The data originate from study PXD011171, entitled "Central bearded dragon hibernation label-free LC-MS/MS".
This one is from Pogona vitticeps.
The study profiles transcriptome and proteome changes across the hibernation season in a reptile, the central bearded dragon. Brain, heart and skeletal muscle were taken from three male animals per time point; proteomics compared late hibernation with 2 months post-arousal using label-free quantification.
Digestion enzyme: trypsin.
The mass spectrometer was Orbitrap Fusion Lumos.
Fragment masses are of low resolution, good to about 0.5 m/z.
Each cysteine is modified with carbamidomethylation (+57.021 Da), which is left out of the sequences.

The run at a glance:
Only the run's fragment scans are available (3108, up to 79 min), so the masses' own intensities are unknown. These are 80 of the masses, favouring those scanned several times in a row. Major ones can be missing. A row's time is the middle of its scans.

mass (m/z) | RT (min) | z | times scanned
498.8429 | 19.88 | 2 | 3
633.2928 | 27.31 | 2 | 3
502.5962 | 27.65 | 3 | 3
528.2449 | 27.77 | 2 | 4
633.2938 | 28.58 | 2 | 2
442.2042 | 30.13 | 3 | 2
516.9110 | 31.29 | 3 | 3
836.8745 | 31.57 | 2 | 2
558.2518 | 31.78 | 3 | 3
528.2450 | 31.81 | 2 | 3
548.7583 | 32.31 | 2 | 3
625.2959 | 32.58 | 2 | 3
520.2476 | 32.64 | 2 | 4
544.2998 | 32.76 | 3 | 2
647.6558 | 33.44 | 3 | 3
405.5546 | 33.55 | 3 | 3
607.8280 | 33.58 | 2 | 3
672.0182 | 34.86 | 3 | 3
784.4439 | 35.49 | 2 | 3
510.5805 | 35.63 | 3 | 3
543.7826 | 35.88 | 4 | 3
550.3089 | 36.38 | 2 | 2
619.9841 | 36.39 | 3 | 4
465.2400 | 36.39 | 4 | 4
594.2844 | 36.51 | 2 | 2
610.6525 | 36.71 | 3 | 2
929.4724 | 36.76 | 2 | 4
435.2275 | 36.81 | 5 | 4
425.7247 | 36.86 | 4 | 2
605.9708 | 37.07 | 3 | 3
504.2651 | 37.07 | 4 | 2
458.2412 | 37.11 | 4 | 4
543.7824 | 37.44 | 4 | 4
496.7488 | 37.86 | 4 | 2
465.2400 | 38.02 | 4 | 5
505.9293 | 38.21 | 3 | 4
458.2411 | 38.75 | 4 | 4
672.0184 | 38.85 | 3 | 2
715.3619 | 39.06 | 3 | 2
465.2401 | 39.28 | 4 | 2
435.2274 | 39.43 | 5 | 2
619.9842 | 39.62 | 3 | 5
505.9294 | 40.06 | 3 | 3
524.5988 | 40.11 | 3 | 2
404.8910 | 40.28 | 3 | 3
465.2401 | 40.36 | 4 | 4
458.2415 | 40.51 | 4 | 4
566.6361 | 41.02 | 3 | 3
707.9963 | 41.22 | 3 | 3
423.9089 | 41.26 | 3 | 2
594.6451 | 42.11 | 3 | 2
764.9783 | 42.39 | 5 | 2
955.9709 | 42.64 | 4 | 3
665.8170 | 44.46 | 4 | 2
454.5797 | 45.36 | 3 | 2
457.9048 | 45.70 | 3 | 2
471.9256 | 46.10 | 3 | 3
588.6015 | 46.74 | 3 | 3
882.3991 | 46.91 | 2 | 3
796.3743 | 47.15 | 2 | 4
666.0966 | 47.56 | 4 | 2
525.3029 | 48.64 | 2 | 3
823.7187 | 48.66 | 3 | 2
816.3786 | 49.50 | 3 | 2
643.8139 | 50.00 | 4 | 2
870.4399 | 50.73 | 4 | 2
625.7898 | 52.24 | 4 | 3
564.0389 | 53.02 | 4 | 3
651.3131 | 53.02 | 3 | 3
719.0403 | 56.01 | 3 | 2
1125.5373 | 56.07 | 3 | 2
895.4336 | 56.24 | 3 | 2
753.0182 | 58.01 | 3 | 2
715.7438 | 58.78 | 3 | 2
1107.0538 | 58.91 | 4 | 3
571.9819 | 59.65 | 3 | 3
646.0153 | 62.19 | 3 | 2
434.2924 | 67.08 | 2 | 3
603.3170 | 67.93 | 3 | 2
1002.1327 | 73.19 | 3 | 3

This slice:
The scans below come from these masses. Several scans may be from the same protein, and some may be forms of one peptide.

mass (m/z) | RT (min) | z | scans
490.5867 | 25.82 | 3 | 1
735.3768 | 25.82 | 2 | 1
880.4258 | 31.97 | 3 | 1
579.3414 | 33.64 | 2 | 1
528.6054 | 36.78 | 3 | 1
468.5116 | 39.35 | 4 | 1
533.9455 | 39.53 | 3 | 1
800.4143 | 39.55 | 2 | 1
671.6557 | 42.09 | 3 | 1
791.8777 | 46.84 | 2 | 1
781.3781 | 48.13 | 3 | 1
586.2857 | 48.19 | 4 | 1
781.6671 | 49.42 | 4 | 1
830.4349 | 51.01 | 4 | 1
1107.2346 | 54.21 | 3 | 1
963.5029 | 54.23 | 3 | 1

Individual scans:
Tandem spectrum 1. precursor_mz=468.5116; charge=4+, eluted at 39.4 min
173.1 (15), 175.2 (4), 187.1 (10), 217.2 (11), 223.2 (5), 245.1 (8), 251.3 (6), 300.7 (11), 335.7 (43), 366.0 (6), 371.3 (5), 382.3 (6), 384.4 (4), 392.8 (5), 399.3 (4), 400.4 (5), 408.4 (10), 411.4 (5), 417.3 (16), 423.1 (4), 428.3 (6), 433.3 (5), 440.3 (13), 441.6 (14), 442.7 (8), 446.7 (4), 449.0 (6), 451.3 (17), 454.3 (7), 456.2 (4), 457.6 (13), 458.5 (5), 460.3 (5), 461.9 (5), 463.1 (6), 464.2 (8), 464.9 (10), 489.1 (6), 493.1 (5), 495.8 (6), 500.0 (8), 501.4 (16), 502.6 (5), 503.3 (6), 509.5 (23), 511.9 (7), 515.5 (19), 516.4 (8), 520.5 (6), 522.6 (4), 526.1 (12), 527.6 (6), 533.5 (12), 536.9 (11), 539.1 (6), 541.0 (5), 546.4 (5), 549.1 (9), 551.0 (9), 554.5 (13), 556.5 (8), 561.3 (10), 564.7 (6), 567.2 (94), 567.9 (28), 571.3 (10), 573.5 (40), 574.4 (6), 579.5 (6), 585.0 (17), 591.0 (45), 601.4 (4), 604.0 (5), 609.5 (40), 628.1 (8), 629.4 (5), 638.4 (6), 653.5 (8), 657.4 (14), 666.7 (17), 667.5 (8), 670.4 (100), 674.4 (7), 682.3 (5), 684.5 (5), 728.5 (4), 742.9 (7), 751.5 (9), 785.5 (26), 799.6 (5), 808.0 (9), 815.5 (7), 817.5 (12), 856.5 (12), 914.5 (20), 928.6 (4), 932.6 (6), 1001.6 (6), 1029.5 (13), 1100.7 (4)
Fragment matches: {"y1 +R": 175.2, "y3 +QN": 417.3, "y5 +GV": 573.5, "y6 +P": 670.4, "y6^2": 335.7, "y7 +F": 817.5, "y8 +P": 914.5, "y13^2": 742.9, "y14^3 +L": 533.5, "y15^3 +T": 567.2, "y16^3 +A": 591.0, "b2 +TA": 173.1, "b5 +TLN": 501.4, "b6 +R": 657.4, "b11^2": 601.4, "precursor-18^4": 464.2, "b5 iso1": 502.6, "y5 iso1": 574.4}
Candidate: TATLNRTAKPFPGVQNR
Estimated confidence: near certain, 99%
Competing matches: n/a
Source protein: Synaptopodin-2 isoform X1 (SYNPO2, A0A6J0SQE1)

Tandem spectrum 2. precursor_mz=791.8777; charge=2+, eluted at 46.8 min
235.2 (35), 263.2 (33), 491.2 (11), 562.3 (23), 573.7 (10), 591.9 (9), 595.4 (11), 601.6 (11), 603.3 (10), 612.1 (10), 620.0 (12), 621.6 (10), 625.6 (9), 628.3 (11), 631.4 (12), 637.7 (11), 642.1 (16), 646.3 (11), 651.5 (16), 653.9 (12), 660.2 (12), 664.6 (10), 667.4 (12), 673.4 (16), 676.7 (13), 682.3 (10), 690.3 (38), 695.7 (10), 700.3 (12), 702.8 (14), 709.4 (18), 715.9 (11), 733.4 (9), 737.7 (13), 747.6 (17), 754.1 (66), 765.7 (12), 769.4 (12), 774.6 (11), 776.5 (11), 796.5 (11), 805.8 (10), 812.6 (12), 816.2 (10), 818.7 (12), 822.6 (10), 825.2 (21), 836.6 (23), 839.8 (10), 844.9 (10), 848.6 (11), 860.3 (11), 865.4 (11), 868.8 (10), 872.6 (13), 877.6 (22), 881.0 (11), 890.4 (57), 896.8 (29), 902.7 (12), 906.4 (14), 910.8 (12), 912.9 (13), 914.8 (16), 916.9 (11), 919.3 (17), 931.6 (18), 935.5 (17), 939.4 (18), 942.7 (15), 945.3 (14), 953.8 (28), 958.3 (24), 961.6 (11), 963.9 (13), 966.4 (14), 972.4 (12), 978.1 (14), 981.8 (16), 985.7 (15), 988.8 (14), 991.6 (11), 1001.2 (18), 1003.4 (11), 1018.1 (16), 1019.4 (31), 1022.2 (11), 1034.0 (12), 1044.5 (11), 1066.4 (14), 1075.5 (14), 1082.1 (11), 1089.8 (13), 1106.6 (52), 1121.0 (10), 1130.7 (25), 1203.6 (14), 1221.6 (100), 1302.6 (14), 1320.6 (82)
Fragment matches: {"y4": 491.2, "y5 +A": 562.3, "y6 +Q": 690.3, "y8 +TV": 890.4, "y9 +E": 1019.4, "y10 +S": 1106.6, "y11 +D": 1221.6, "y12 +V": 1320.6, "b2 +YV": 263.2, "y11-18": 1203.6, "y12-18": 1302.6, "b10-17": 1075.5, "a2": 235.2}
Candidate: YVVDSETVQANMAR
Estimated confidence: near certain, 99%
Competing matches: n/a
Source protein: Synaptopodin-2 isoform X1 (SYNPO2, A0A6J0SQE1)

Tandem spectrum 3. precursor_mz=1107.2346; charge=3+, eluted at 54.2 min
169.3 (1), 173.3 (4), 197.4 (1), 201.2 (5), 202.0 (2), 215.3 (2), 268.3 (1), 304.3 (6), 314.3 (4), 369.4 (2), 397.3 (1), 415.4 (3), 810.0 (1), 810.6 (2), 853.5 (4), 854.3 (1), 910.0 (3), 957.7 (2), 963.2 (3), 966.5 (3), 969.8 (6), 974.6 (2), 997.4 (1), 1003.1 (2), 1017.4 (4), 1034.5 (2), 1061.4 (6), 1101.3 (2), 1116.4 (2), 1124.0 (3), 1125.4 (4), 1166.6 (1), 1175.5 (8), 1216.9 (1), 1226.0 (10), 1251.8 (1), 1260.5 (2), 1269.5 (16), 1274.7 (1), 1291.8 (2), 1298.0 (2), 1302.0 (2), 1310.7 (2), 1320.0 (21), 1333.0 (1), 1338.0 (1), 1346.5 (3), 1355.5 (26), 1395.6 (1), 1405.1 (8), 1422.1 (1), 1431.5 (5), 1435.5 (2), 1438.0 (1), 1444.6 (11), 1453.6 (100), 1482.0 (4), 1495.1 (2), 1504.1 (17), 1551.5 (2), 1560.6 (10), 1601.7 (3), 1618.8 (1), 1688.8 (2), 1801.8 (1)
Fragment matches: {"y2 +ER": 304.3, "y15^2": 853.5, "y16^2 +L": 910.0, "y17^2 +L": 966.5, "y18^2 +T": 1017.4, "y21^2 +TQS": 1175.5, "y22^2 +T": 1226.0, "y23^2 +S": 1269.5, "y24^2 +T": 1320.0, "y25^2 +A": 1355.5, "y26^2 +V": 1405.1, "y27^2 +P": 1453.6, "y28^2 +T": 1504.1, "y29^2 +L": 1560.6, "b2 +TV": 201.2, "b3 +L": 314.3, "b4 +T": 415.4, "y15-17": 1688.8, "y23-18^2": 1260.5, "y24-18^2": 1310.7, "y27-18^2": 1444.6, "y28-18^2": 1495.1, "y29-18^2": 1551.5, "a2": 173.3}
Candidate: TVLTPVATSTTQSTLLSPTESTEQIASRDER
Estimated confidence: near certain, 99%
Competing matches: n/a
Source protein: Synaptopodin-2 isoform X1 (SYNPO2, A0A6J0SQE1)

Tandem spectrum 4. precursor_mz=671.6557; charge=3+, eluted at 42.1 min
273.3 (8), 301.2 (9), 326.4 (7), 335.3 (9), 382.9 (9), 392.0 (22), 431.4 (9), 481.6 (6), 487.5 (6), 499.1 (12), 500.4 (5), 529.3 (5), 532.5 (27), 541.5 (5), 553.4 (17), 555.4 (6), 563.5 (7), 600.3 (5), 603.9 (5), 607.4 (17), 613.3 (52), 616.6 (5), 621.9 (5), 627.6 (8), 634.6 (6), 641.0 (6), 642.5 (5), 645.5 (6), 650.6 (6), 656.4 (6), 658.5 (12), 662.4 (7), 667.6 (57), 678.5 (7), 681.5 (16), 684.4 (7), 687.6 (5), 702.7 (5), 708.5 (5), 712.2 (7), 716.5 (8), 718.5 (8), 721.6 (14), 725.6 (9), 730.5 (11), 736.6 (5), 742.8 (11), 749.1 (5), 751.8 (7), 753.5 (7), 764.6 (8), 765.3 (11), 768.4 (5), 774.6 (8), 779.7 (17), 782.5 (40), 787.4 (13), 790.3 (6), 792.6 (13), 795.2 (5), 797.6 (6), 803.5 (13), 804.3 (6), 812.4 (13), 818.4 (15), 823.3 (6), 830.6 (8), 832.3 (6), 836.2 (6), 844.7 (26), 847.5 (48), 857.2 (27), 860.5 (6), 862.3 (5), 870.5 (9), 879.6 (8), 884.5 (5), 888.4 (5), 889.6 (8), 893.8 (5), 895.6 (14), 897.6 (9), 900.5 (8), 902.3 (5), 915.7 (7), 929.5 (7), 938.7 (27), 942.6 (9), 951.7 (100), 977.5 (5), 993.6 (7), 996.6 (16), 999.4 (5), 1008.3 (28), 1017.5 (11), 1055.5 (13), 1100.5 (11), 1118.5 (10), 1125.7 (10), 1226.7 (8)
Fragment matches: {"y4": 553.4, "y5 +K": 681.5, "y6 +T": 782.5, "y6^2": 392.0, "y7 +I": 895.6, "y8 +T": 996.6, "y8^2": 499.1, "y9 +E": 1125.7, "y9^2": 563.5, "y10 +T": 1226.7, "y11^2 +E": 678.5, "y12^2 +E": 742.8, "y13^2 +V": 792.6, "y14^2 +E": 857.2, "y15^2 +Y": 938.7, "b2 +HY": 301.2, "b4 +EV": 529.3, "b5 +E": 658.5, "b6 +E": 787.4, "b7 +T": 888.4, "b8 +E": 1017.5, "b9 +T": 1118.5, "b13^2": 774.6, "y6-18": 764.6, "b7-18": 870.5, "b9-18": 1100.5, "b10-18^2": 607.4, "a2": 273.3, "y10^2 or b15^3": 613.3}
Candidate: HYEVEETETITKSYQR
Estimated confidence: near certain, 99%
Competing matches: n/a
Source protein: Caldesmon isoform X1 (CALD1, A0A6J0V6C4)

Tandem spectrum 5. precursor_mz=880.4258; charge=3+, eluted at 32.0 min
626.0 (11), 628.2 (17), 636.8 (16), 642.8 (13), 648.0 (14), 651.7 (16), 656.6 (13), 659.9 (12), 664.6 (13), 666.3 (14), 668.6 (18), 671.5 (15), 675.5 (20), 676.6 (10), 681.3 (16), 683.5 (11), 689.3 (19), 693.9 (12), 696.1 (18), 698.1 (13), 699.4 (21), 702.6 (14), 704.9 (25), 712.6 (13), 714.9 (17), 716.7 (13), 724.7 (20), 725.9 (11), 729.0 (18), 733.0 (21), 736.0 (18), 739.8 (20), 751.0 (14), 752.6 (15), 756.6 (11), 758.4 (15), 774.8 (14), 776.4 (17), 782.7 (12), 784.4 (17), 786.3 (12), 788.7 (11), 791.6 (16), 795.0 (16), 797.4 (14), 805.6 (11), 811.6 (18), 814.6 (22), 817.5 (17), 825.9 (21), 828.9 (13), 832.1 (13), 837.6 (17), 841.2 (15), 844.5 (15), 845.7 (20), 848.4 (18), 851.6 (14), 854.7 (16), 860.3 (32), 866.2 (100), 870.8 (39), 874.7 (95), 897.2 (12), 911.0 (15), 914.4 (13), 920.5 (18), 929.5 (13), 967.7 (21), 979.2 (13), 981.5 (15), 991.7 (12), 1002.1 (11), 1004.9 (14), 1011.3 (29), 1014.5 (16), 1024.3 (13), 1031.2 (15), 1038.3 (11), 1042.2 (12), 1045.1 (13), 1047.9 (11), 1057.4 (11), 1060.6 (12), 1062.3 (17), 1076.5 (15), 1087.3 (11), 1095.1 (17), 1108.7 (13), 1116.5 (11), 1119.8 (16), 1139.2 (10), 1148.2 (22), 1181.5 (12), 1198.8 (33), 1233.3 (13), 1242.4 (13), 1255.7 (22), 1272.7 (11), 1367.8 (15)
Fragment matches: {"y13": 1272.7, "y13^2": 636.8, "y18^2": 860.3, "y23^2": 1119.8, "y24^2 +G": 1148.2, "y25^2 +T": 1198.8, "b9": 920.5, "b15^2": 733.0, "b16^2 +S": 776.4, "b17^2 +V": 825.9, "b26^2": 1233.3, "b24^2 or y24-18^2": 1139.2, "precursor-18^3": 874.7}
Candidate: SRTGSESSQTGSTTPSVGTGPTGRTSR
Estimated confidence: near certain, 99%
Competing matches: n/a
Source protein: Eukaryotic translation initiation factor 4B (EIF4B, A0A6J0SHE3)

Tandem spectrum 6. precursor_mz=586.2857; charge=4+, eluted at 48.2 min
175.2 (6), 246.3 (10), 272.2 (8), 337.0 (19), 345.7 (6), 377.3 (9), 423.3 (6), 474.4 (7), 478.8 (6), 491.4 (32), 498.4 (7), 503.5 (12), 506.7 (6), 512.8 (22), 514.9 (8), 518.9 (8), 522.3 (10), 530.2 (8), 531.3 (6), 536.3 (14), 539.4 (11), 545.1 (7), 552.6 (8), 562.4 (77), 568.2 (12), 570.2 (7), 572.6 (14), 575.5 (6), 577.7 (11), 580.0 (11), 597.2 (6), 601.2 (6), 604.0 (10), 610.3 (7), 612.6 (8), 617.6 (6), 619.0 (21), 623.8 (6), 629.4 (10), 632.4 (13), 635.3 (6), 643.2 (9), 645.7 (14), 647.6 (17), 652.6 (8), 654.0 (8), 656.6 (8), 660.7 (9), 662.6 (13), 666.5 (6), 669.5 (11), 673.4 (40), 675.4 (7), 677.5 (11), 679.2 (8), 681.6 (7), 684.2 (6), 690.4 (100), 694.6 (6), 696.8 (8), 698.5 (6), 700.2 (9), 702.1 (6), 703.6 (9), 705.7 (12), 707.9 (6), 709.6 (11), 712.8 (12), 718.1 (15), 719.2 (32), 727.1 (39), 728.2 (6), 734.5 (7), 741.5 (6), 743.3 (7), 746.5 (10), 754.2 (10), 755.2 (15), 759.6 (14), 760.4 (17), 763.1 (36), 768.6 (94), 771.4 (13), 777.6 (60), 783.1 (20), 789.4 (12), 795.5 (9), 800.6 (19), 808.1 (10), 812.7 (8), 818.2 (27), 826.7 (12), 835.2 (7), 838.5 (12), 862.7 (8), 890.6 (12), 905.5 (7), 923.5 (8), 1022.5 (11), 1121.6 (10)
Relative to scan 2, this peptide measures about 759.37 Da heavier. Shared peaks include scan 2's y4, y5, y6 and y8. Moved by the same mass: scan 2's b2 to 1022.5 (b8 here).
Fragment matches: {"y1 +R": 175.2, "y2 +A": 246.3, "y3 +M": 377.3, "y4 +N": 491.4, "y5 +A": 562.4, "y6 +Q": 690.4, "y7 +V": 789.4, "y8 +T": 890.6, "b5": 632.4, "b6 +K": 760.4, "b7 +Y": 923.5, "b8 +V": 1022.5, "b9 +V": 1121.6, "b10^2 +D": 619.0, "b11^2 +S": 662.6, "b12^2 +E": 727.1, "b13^2 +T": 777.6, "y4-17": 474.4, "y6-17": 673.4, "b7-18": 905.5, "b13-18^2": 768.6}
Candidate: QSRMEKYVVDSETVQANMAR
Estimated confidence: near certain, 99%
Competing matches: n/a
Source protein: Synaptopodin-2 isoform X1 (SYNPO2, A0A6J0SQE1)

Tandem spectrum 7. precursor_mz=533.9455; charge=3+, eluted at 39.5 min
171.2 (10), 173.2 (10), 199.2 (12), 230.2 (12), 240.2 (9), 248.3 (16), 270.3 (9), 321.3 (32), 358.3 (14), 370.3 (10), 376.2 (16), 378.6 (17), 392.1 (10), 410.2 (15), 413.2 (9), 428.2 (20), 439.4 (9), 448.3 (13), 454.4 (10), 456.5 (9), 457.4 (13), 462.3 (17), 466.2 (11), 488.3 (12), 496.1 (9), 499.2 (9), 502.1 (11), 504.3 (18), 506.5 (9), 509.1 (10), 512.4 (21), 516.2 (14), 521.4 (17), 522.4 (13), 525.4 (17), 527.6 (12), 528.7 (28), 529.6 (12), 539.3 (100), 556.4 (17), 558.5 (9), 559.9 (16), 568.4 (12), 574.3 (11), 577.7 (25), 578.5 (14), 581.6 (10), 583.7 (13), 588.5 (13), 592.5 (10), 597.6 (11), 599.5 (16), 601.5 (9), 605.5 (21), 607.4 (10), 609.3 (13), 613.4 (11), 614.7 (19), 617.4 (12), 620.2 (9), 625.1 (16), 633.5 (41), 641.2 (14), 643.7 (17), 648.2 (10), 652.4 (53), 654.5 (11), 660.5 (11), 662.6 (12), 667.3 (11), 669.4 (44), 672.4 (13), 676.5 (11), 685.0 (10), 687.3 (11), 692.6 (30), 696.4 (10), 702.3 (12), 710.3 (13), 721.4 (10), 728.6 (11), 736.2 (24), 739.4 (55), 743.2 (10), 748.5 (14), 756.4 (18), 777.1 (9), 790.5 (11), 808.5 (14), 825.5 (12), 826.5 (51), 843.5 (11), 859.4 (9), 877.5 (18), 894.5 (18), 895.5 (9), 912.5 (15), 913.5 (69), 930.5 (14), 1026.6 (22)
Fragment matches: {"y2 +TK": 248.3, "y3 +Q": 376.2, "y4 +Y": 539.3, "y5 +L": 652.4, "y6 +S": 739.4, "y7 +S": 826.5, "y8 +S": 913.5, "y8^2": 457.4, "y9 +I": 1026.6, "y12^2 +TQK": 692.6, "y13^2 +S": 736.2, "b5": 574.3, "b6 +I": 687.3, "y2-18": 230.2, "b2-18": 199.2, "b4-18": 428.2, "b6-18": 669.4}
Candidate: ESTQKISSSLYQTK
Estimated confidence: near certain, 99%
Competing matches: n/a
Source protein: Synaptopodin-2 isoform X1 (SYNPO2, A0A6J0SQE1)

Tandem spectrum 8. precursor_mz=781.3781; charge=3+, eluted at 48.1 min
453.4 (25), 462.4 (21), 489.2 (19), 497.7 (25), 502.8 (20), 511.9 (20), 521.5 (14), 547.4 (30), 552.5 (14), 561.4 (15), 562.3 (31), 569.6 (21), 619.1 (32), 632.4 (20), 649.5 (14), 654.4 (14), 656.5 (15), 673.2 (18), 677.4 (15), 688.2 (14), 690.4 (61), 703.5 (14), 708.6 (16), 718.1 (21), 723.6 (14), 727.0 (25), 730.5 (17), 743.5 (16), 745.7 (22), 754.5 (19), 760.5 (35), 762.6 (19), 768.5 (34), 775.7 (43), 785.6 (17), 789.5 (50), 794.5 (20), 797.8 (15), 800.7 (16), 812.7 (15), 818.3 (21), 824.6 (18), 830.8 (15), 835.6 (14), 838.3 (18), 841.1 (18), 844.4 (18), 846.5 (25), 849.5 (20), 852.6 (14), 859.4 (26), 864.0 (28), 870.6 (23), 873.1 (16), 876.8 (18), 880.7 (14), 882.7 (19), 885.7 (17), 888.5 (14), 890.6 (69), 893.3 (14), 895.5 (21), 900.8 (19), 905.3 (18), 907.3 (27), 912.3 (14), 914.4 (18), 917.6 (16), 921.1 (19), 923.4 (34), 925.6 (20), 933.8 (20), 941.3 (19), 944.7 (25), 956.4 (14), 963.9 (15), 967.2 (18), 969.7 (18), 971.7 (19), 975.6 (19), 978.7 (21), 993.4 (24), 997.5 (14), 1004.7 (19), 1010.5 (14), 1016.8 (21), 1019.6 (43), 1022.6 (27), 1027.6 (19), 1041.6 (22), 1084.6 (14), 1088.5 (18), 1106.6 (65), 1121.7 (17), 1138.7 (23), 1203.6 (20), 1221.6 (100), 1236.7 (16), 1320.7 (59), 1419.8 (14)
The same neutral mass as scan 6, in a different charge state and at about the same time. The peaks in common include that scan's b8, b9, b10^2, b12^2, y5, y6, y7 and y8.
Fragment matches: {"y5": 562.3, "y6 +Q": 690.4, "y7 +V": 789.5, "y8 +T": 890.6, "y9 +E": 1019.6, "y10 +S": 1106.6, "y11 +D": 1221.6, "y12 +V": 1320.7, "y13 +V": 1419.8, "b5": 632.4, "b6 +K": 760.5, "b7 +Y": 923.4, "b7^2": 462.4, "b8 +V": 1022.6, "b8^2": 511.9, "b9 +V": 1121.7, "b9^2": 561.4, "b10 +D": 1236.7, "b10^2": 619.1, "b12^2 +SE": 727.0, "b19^2": 1084.6, "b6-17": 743.5, "b13-18^2": 768.5, "precursor-18^3": 775.7}
Candidate: QSRMEKYVVDSETVQANMAR
Estimated confidence: near certain, 99%
Competing matches: n/a
Source protein: Synaptopodin-2 isoform X1 (SYNPO2, A0A6J0SQE1)

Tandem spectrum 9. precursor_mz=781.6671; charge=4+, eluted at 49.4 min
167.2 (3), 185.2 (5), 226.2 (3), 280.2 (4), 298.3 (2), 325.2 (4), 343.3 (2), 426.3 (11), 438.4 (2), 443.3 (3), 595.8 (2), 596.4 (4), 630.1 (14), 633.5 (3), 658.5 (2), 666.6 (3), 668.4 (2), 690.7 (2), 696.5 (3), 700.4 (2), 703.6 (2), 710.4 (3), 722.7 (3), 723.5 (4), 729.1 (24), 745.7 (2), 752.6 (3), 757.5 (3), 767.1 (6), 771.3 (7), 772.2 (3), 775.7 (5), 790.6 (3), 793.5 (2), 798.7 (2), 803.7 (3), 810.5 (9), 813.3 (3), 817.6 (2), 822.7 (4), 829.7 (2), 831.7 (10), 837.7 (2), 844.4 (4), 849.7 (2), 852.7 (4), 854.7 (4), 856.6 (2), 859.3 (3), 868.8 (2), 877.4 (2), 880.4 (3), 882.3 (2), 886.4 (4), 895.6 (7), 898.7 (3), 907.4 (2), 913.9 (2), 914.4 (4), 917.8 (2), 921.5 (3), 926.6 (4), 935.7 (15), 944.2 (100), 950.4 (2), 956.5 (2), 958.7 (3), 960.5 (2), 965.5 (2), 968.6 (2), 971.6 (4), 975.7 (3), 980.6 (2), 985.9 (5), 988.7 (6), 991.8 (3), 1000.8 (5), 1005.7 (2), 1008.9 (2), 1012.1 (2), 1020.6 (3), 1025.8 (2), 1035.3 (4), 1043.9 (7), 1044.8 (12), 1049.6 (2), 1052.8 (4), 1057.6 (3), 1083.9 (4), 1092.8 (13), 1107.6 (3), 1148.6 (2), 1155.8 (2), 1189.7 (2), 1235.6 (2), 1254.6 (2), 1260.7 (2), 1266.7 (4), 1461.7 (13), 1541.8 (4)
Fragment matches: {"y5": 443.3, "y10": 960.5, "y12 +TK": 1189.7, "y13 +A": 1260.7, "y16 +PLA": 1541.8, "y20^2": 988.7, "y21^2 +Q": 1052.8, "b8": 810.5, "b9 +P": 907.4, "b10 +I": 1020.6, "b11 +Q": 1148.6, "b12 +S": 1235.6, "y5-17": 426.3, "b16-18^2": 831.7}
Candidate: APPPVAYNPIQSPSYPLAATKSQSKSPGAAK
Estimated confidence: near certain, 99%
Competing matches: n/a
Source protein: Synaptopodin-2 isoform X1 (SYNPO2, A0A6J0SQE1)

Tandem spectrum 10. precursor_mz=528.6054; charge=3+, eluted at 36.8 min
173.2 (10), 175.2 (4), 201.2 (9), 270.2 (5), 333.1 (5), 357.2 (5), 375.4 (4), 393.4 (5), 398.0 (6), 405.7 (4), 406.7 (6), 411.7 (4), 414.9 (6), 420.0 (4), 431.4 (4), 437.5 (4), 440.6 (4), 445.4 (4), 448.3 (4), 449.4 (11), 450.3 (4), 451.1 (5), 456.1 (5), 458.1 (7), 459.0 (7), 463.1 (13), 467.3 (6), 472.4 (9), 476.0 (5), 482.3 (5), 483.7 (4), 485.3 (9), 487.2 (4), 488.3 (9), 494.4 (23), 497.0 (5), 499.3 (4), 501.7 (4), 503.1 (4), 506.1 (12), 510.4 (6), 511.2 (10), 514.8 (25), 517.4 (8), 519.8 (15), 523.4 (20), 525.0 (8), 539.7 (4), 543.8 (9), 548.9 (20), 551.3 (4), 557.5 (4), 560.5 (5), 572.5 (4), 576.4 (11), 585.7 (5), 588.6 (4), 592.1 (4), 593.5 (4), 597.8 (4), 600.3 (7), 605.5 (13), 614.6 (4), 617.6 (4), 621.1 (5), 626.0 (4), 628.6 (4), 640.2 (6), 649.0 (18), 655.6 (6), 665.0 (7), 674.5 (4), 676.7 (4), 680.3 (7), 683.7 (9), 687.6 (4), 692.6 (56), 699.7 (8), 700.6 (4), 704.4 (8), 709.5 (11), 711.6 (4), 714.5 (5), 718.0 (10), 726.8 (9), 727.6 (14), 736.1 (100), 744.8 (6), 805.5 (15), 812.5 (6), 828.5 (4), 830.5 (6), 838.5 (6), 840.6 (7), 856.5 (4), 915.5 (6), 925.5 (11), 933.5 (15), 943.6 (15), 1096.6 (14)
Fragment matches: {"y1 +R": 175.2, "y4 +DAS": 448.3, "y5 +Q": 576.4, "y6 +K": 704.4, "y7 +T": 805.5, "y8 +Q": 933.5, "y8^2": 467.3, "y9 +Y": 1096.6, "y9^2": 548.9, "y10^2 +L": 605.5, "y11^2 +S": 649.0, "y12^2 +S": 692.6, "y13^2 +S": 736.1, "b2 +IS": 201.2, "b5 +SSL": 488.3, "b3-18": 270.2, "a2": 173.2}
Candidate: ISSSLYQTKQDASR
Estimated confidence: near certain, 99%
Competing matches: n/a
Source protein: Synaptopodin-2 isoform X1 (SYNPO2, A0A6J0SQE1)

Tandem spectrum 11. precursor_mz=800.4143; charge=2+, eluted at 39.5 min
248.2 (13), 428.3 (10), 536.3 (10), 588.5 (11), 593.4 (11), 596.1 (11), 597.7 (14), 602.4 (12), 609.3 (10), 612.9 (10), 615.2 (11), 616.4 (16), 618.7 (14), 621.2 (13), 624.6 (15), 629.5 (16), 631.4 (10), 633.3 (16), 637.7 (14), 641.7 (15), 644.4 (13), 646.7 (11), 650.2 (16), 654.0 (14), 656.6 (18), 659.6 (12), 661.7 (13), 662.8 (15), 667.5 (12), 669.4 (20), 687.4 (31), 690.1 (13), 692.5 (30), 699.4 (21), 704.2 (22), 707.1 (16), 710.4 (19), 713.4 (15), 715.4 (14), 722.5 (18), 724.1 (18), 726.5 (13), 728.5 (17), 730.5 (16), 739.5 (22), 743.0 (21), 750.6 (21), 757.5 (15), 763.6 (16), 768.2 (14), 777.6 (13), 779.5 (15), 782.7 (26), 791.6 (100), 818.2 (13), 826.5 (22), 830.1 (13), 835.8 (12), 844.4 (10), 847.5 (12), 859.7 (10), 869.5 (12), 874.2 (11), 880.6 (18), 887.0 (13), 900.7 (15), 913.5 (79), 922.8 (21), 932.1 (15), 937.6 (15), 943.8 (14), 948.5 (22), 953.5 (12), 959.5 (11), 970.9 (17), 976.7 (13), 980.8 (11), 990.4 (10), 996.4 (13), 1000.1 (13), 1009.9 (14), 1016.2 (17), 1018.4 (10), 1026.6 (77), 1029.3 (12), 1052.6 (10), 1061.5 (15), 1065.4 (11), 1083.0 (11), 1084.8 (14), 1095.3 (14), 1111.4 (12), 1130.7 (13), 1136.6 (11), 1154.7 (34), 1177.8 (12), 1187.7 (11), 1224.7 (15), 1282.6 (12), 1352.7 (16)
The same neutral mass as scan 7, in a different charge state and at about the same time. Recurring here: scan 7's b6, y2, y6, y7, y8 and y9.
Fragment matches: {"y2 +TK": 248.2, "y6": 739.5, "y7 +S": 826.5, "y8 +S": 913.5, "y9 +I": 1026.6, "y10 +K": 1154.7, "b6": 687.4, "b9 +SSS": 948.5, "b11 +LY": 1224.7, "b12 +Q": 1352.7, "b6-18": 669.4, "b8-17": 844.4, "precursor-18^2": 791.6}
Candidate: ESTQKISSSLYQTK
Estimated confidence: near certain, 99%
Competing matches: n/a
Source protein: Synaptopodin-2 isoform X1 (SYNPO2, A0A6J0SQE1)

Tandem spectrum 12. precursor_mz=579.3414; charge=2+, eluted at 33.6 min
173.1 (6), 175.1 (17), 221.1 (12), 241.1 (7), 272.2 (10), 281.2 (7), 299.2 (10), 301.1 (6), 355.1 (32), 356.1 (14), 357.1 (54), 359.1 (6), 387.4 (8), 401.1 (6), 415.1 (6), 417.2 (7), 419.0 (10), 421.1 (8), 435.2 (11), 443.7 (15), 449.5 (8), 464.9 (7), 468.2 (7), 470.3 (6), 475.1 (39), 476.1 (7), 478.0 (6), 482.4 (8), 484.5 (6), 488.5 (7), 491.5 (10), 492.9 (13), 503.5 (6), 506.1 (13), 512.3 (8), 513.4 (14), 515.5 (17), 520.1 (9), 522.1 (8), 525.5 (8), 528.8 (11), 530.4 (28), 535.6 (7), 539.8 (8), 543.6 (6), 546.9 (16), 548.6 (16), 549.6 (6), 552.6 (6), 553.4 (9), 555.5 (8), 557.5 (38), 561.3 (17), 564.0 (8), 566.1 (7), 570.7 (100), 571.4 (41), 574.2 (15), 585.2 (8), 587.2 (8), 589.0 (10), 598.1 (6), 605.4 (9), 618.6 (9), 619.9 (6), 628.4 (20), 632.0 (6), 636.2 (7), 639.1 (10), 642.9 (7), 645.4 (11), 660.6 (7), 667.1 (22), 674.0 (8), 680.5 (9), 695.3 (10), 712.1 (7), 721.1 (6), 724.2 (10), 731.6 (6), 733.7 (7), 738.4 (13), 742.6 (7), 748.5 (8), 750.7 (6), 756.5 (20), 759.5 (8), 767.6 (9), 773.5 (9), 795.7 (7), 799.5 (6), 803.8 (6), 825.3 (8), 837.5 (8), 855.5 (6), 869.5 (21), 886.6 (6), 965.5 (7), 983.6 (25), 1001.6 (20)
Fragment matches: {"y1 +R": 175.1, "y4 +AKR": 530.4, "y5 +D": 645.4, "y6 +Q": 773.5, "y7 +L": 886.6, "b3 +TGI": 272.2, "b6 +LQD": 628.4, "b9 +AKR": 983.6, "y7-17": 869.5, "b9-18": 965.5, "a8": 799.5, "b5 or y4-17": 513.4, "precursor-18^2": 570.7}
Candidate: TGILQDAKRR
Estimated confidence: near certain, 99%
Competing matches: n/a
Source protein: Synaptopodin-2 isoform X1 (SYNPO2, A0A6J0SQE1)

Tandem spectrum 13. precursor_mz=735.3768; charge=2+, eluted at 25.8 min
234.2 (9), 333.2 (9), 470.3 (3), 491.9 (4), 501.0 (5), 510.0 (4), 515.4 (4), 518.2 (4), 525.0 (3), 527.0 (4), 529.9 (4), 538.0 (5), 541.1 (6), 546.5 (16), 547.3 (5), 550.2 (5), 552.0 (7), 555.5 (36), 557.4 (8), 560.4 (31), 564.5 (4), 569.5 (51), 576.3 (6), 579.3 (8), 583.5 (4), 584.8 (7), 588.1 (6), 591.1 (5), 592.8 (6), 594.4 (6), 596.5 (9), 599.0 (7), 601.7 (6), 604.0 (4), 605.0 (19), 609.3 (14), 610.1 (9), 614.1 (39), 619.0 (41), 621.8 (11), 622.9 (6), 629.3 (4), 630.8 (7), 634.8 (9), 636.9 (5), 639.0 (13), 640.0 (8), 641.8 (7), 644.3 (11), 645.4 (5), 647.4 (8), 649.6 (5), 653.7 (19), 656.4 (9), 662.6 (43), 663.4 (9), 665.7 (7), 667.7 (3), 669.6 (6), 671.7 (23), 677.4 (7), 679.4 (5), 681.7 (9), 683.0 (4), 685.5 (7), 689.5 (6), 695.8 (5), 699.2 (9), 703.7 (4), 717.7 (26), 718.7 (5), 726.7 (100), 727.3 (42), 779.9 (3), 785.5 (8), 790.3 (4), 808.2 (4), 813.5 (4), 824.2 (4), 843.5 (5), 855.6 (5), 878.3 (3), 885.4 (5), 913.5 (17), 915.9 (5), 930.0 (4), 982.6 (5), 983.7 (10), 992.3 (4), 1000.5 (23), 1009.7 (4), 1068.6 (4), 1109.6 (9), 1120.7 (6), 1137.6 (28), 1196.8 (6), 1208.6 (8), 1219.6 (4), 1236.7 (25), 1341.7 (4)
Fragment matches: {"y2 +SK": 234.2, "y3 +V": 333.2, "y4 +H": 470.3, "y5 +S": 557.4, "y6 +Q": 685.5, "y7 +Q": 813.5, "y9 +RV": 1068.6, "y11^2 +AS": 614.1, "y12 +D": 1341.7, "y12^2": 671.7, "b7": 785.5, "b8 +Q": 913.5, "b9 +S": 1000.5, "b10 +H": 1137.6, "b11 +V": 1236.7, "b11^2": 619.0, "y11-18^2": 605.0, "b10-17": 1120.7, "b10-18^2": 560.4, "b11-17": 1219.6, "a6": 629.3, "a10": 1109.6, "b10^2 or y10-18^2": 569.5, "b12^2 or y12-18^2": 662.6, "a11 or y11-18": 1208.6, "precursor-18^2": 726.7, "precursor-17^2": 727.3}
Candidate: QDASRVQQSHVSK
Estimated confidence: near certain, 99%
Competing matches: n/a
Source protein: Synaptopodin-2 isoform X1 (SYNPO2, A0A6J0SQE1)

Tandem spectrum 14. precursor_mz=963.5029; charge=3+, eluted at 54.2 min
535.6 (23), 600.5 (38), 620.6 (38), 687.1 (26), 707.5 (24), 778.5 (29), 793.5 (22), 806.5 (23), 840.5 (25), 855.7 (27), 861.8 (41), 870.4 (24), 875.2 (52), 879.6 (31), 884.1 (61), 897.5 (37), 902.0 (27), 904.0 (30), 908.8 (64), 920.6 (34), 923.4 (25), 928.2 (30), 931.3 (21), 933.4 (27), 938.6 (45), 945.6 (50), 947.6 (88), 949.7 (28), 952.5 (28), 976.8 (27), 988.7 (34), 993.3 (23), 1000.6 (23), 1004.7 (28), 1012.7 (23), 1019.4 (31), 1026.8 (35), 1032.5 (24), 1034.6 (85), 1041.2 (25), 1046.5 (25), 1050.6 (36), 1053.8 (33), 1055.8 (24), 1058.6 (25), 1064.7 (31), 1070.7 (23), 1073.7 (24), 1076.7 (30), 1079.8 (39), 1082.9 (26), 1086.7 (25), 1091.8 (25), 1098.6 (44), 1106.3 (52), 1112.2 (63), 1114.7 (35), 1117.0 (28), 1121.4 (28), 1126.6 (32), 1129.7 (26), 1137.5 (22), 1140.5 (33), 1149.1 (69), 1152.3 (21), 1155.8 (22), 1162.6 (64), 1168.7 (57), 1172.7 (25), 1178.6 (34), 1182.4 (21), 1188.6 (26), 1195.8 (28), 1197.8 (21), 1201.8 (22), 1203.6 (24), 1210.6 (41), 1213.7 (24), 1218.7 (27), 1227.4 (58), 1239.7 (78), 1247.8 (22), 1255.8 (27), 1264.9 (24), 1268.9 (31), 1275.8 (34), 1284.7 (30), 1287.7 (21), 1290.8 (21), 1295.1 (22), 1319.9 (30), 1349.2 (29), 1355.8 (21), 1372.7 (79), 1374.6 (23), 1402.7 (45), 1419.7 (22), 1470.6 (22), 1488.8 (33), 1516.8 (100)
Fragment matches: {"y6": 600.5, "y9 +PSY": 947.6, "y10 +S": 1034.6, "y11 +Q": 1162.6, "y12 +I": 1275.8, "y13 +P": 1372.7, "y13^2": 687.1, "y21^2": 1091.8, "y25^2": 1319.9, "b6": 707.5, "b7 +A": 778.5, "b10^2 +PPP": 535.6, "b11 +V": 1168.7, "b12 +A": 1239.7, "b12^2": 620.6, "b13 +Y": 1402.7, "b14 +N": 1516.8, "b17^2 +PIQ": 928.2}
Candidate: YSSNVRAPPPVAYNPIQSPSYPLAATK
Estimated confidence: near certain, 99%
Competing matches: n/a
Source protein: Synaptopodin-2 isoform X1 (SYNPO2, A0A6J0SQE1)

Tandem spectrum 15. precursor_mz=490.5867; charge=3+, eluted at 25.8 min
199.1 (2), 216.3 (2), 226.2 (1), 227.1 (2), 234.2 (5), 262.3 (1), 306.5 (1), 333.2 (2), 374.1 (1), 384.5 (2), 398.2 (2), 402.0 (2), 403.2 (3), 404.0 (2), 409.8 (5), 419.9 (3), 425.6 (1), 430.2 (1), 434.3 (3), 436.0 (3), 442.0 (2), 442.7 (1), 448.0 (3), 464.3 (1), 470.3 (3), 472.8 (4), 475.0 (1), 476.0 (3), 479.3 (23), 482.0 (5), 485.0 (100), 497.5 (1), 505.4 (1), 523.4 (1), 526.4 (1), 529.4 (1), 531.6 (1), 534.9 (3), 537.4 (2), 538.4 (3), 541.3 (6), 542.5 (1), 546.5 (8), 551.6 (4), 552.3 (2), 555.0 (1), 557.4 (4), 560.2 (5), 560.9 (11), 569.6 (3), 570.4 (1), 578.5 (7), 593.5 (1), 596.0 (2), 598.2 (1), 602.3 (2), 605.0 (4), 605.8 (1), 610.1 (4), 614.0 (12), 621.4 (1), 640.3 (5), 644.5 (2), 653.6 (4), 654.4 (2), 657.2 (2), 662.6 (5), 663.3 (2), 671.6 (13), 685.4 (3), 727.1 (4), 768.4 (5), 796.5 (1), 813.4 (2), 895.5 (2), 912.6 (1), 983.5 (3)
The same neutral mass as scan 13, in a different charge state and at about the same time. Shared peaks include that scan's y2, y3, y4, y5, y6, y11^2 and y12^2.
Fragment matches: {"y2 +SK": 234.2, "y3 +V": 333.2, "y4 +H": 470.3, "y5 +S": 557.4, "y6 +Q": 685.4, "y9^2 +RVQ": 534.9, "y10^2 +S": 578.5, "y11^2 +A": 614.0, "y12^2 +D": 671.6, "b5-17": 541.3, "precursor-18^3": 485.0, "b5-17 iso1": 542.5}
Candidate: QDASRVQQSHVSK
Estimated confidence: near certain, 99%
Competing matches: n/a
Source protein: Synaptopodin-2 isoform X1 (SYNPO2, A0A6J0SQE1)

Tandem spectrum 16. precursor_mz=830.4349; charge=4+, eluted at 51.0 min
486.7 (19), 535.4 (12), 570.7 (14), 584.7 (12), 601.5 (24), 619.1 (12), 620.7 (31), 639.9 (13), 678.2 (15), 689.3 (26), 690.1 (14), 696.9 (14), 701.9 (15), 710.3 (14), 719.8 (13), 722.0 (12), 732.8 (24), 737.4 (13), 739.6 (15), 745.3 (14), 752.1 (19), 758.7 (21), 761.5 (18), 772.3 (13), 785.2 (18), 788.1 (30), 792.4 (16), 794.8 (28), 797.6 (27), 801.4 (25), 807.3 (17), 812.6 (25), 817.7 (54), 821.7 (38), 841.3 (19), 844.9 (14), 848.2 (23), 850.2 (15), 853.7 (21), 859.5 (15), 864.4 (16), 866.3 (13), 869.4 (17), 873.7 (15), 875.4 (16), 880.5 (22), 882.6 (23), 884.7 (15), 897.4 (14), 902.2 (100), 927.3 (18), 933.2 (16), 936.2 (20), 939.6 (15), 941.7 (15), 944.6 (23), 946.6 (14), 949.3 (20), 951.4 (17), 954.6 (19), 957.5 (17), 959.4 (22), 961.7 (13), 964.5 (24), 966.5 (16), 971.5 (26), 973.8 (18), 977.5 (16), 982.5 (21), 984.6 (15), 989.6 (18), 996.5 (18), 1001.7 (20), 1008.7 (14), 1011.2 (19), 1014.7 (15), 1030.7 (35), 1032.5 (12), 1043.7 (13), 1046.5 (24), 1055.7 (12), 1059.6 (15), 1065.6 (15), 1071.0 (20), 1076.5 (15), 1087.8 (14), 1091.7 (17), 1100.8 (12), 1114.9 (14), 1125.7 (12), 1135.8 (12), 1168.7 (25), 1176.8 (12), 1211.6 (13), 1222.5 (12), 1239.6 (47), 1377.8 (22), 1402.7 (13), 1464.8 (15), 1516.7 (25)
Against scan 14, the neutral mass is about 430.22 Da heavier. Recurring here: that scan's b10^2, b12, b12^2, b13 and b14. Moved by the same mass, divided by the ion's charge: scan 14's y6 to 1030.7 (y10 here), y9 to 1377.8 (y13 here), y10 to 1464.8 (y14 here), y13^2 to 902.2 (y17^2 here).
Fragment matches: {"y10": 1030.7, "y13 +PSY": 1377.8, "y14 +S": 1464.8, "y16^2 +IQ": 853.7, "y17^2 +P": 902.2, "y21^2": 1125.7, "b8": 875.4, "b9^2 +P": 486.7, "b10^2 +P": 535.4, "b12 +VA": 1239.6, "b12^2": 620.7, "b13 +Y": 1402.7, "b13^2": 701.9, "b14 +N": 1516.7, "b18^2": 971.5}
Candidate: YSSNVRAPPPVAYNPIQSPSYPLAATKSQSK
Estimated confidence: near certain, 99%
Competing matches: n/a
Source protein: Synaptopodin-2 isoform X1 (SYNPO2, A0A6J0SQE1)

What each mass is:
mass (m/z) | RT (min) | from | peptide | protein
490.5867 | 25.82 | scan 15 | QDASRVQQSHVSK | SYNPO2
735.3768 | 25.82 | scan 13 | QDASRVQQSHVSK | SYNPO2
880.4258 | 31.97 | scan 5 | SRTGSESSQTGSTTPSVGTGPTGRTSR | EIF4B
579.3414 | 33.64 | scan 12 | TGILQDAKRR | SYNPO2
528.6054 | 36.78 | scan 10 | ISSSLYQTKQDASR | SYNPO2
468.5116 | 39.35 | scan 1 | TATLNRTAKPFPGVQNR | SYNPO2
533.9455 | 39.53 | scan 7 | ESTQKISSSLYQTK | SYNPO2
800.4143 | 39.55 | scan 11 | ESTQKISSSLYQTK | SYNPO2
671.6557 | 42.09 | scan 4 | HYEVEETETITKSYQR | CALD1
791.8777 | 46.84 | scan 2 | YVVDSETVQANMAR | SYNPO2
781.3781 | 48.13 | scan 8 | QSRMEKYVVDSETVQANMAR | SYNPO2
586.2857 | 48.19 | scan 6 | QSRMEKYVVDSETVQANMAR | SYNPO2
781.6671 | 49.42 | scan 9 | APPPVAYNPIQSPSYPLAATKSQSKSPGAAK | SYNPO2
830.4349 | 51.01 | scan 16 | YSSNVRAPPPVAYNPIQSPSYPLAATKSQSK | SYNPO2
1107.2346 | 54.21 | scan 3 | TVLTPVATSTTQSTLLSPTESTEQIASRDER | SYNPO2
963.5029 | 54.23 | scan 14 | YSSNVRAPPPVAYNPIQSPSYPLAATK | SYNPO2

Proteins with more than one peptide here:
- Scans 1, 2, 3, 6, 7, 8, 9, 10, 11, 12, 13, 14, 15 and 16: 11 peptides of Synaptopodin-2 isoform X1 (SYNPO2, A0A6J0SQE1). These scans cover residues 536-562, 598-614, 651-681, 689-698, 888-907 and 921-957 of its 1282 residues.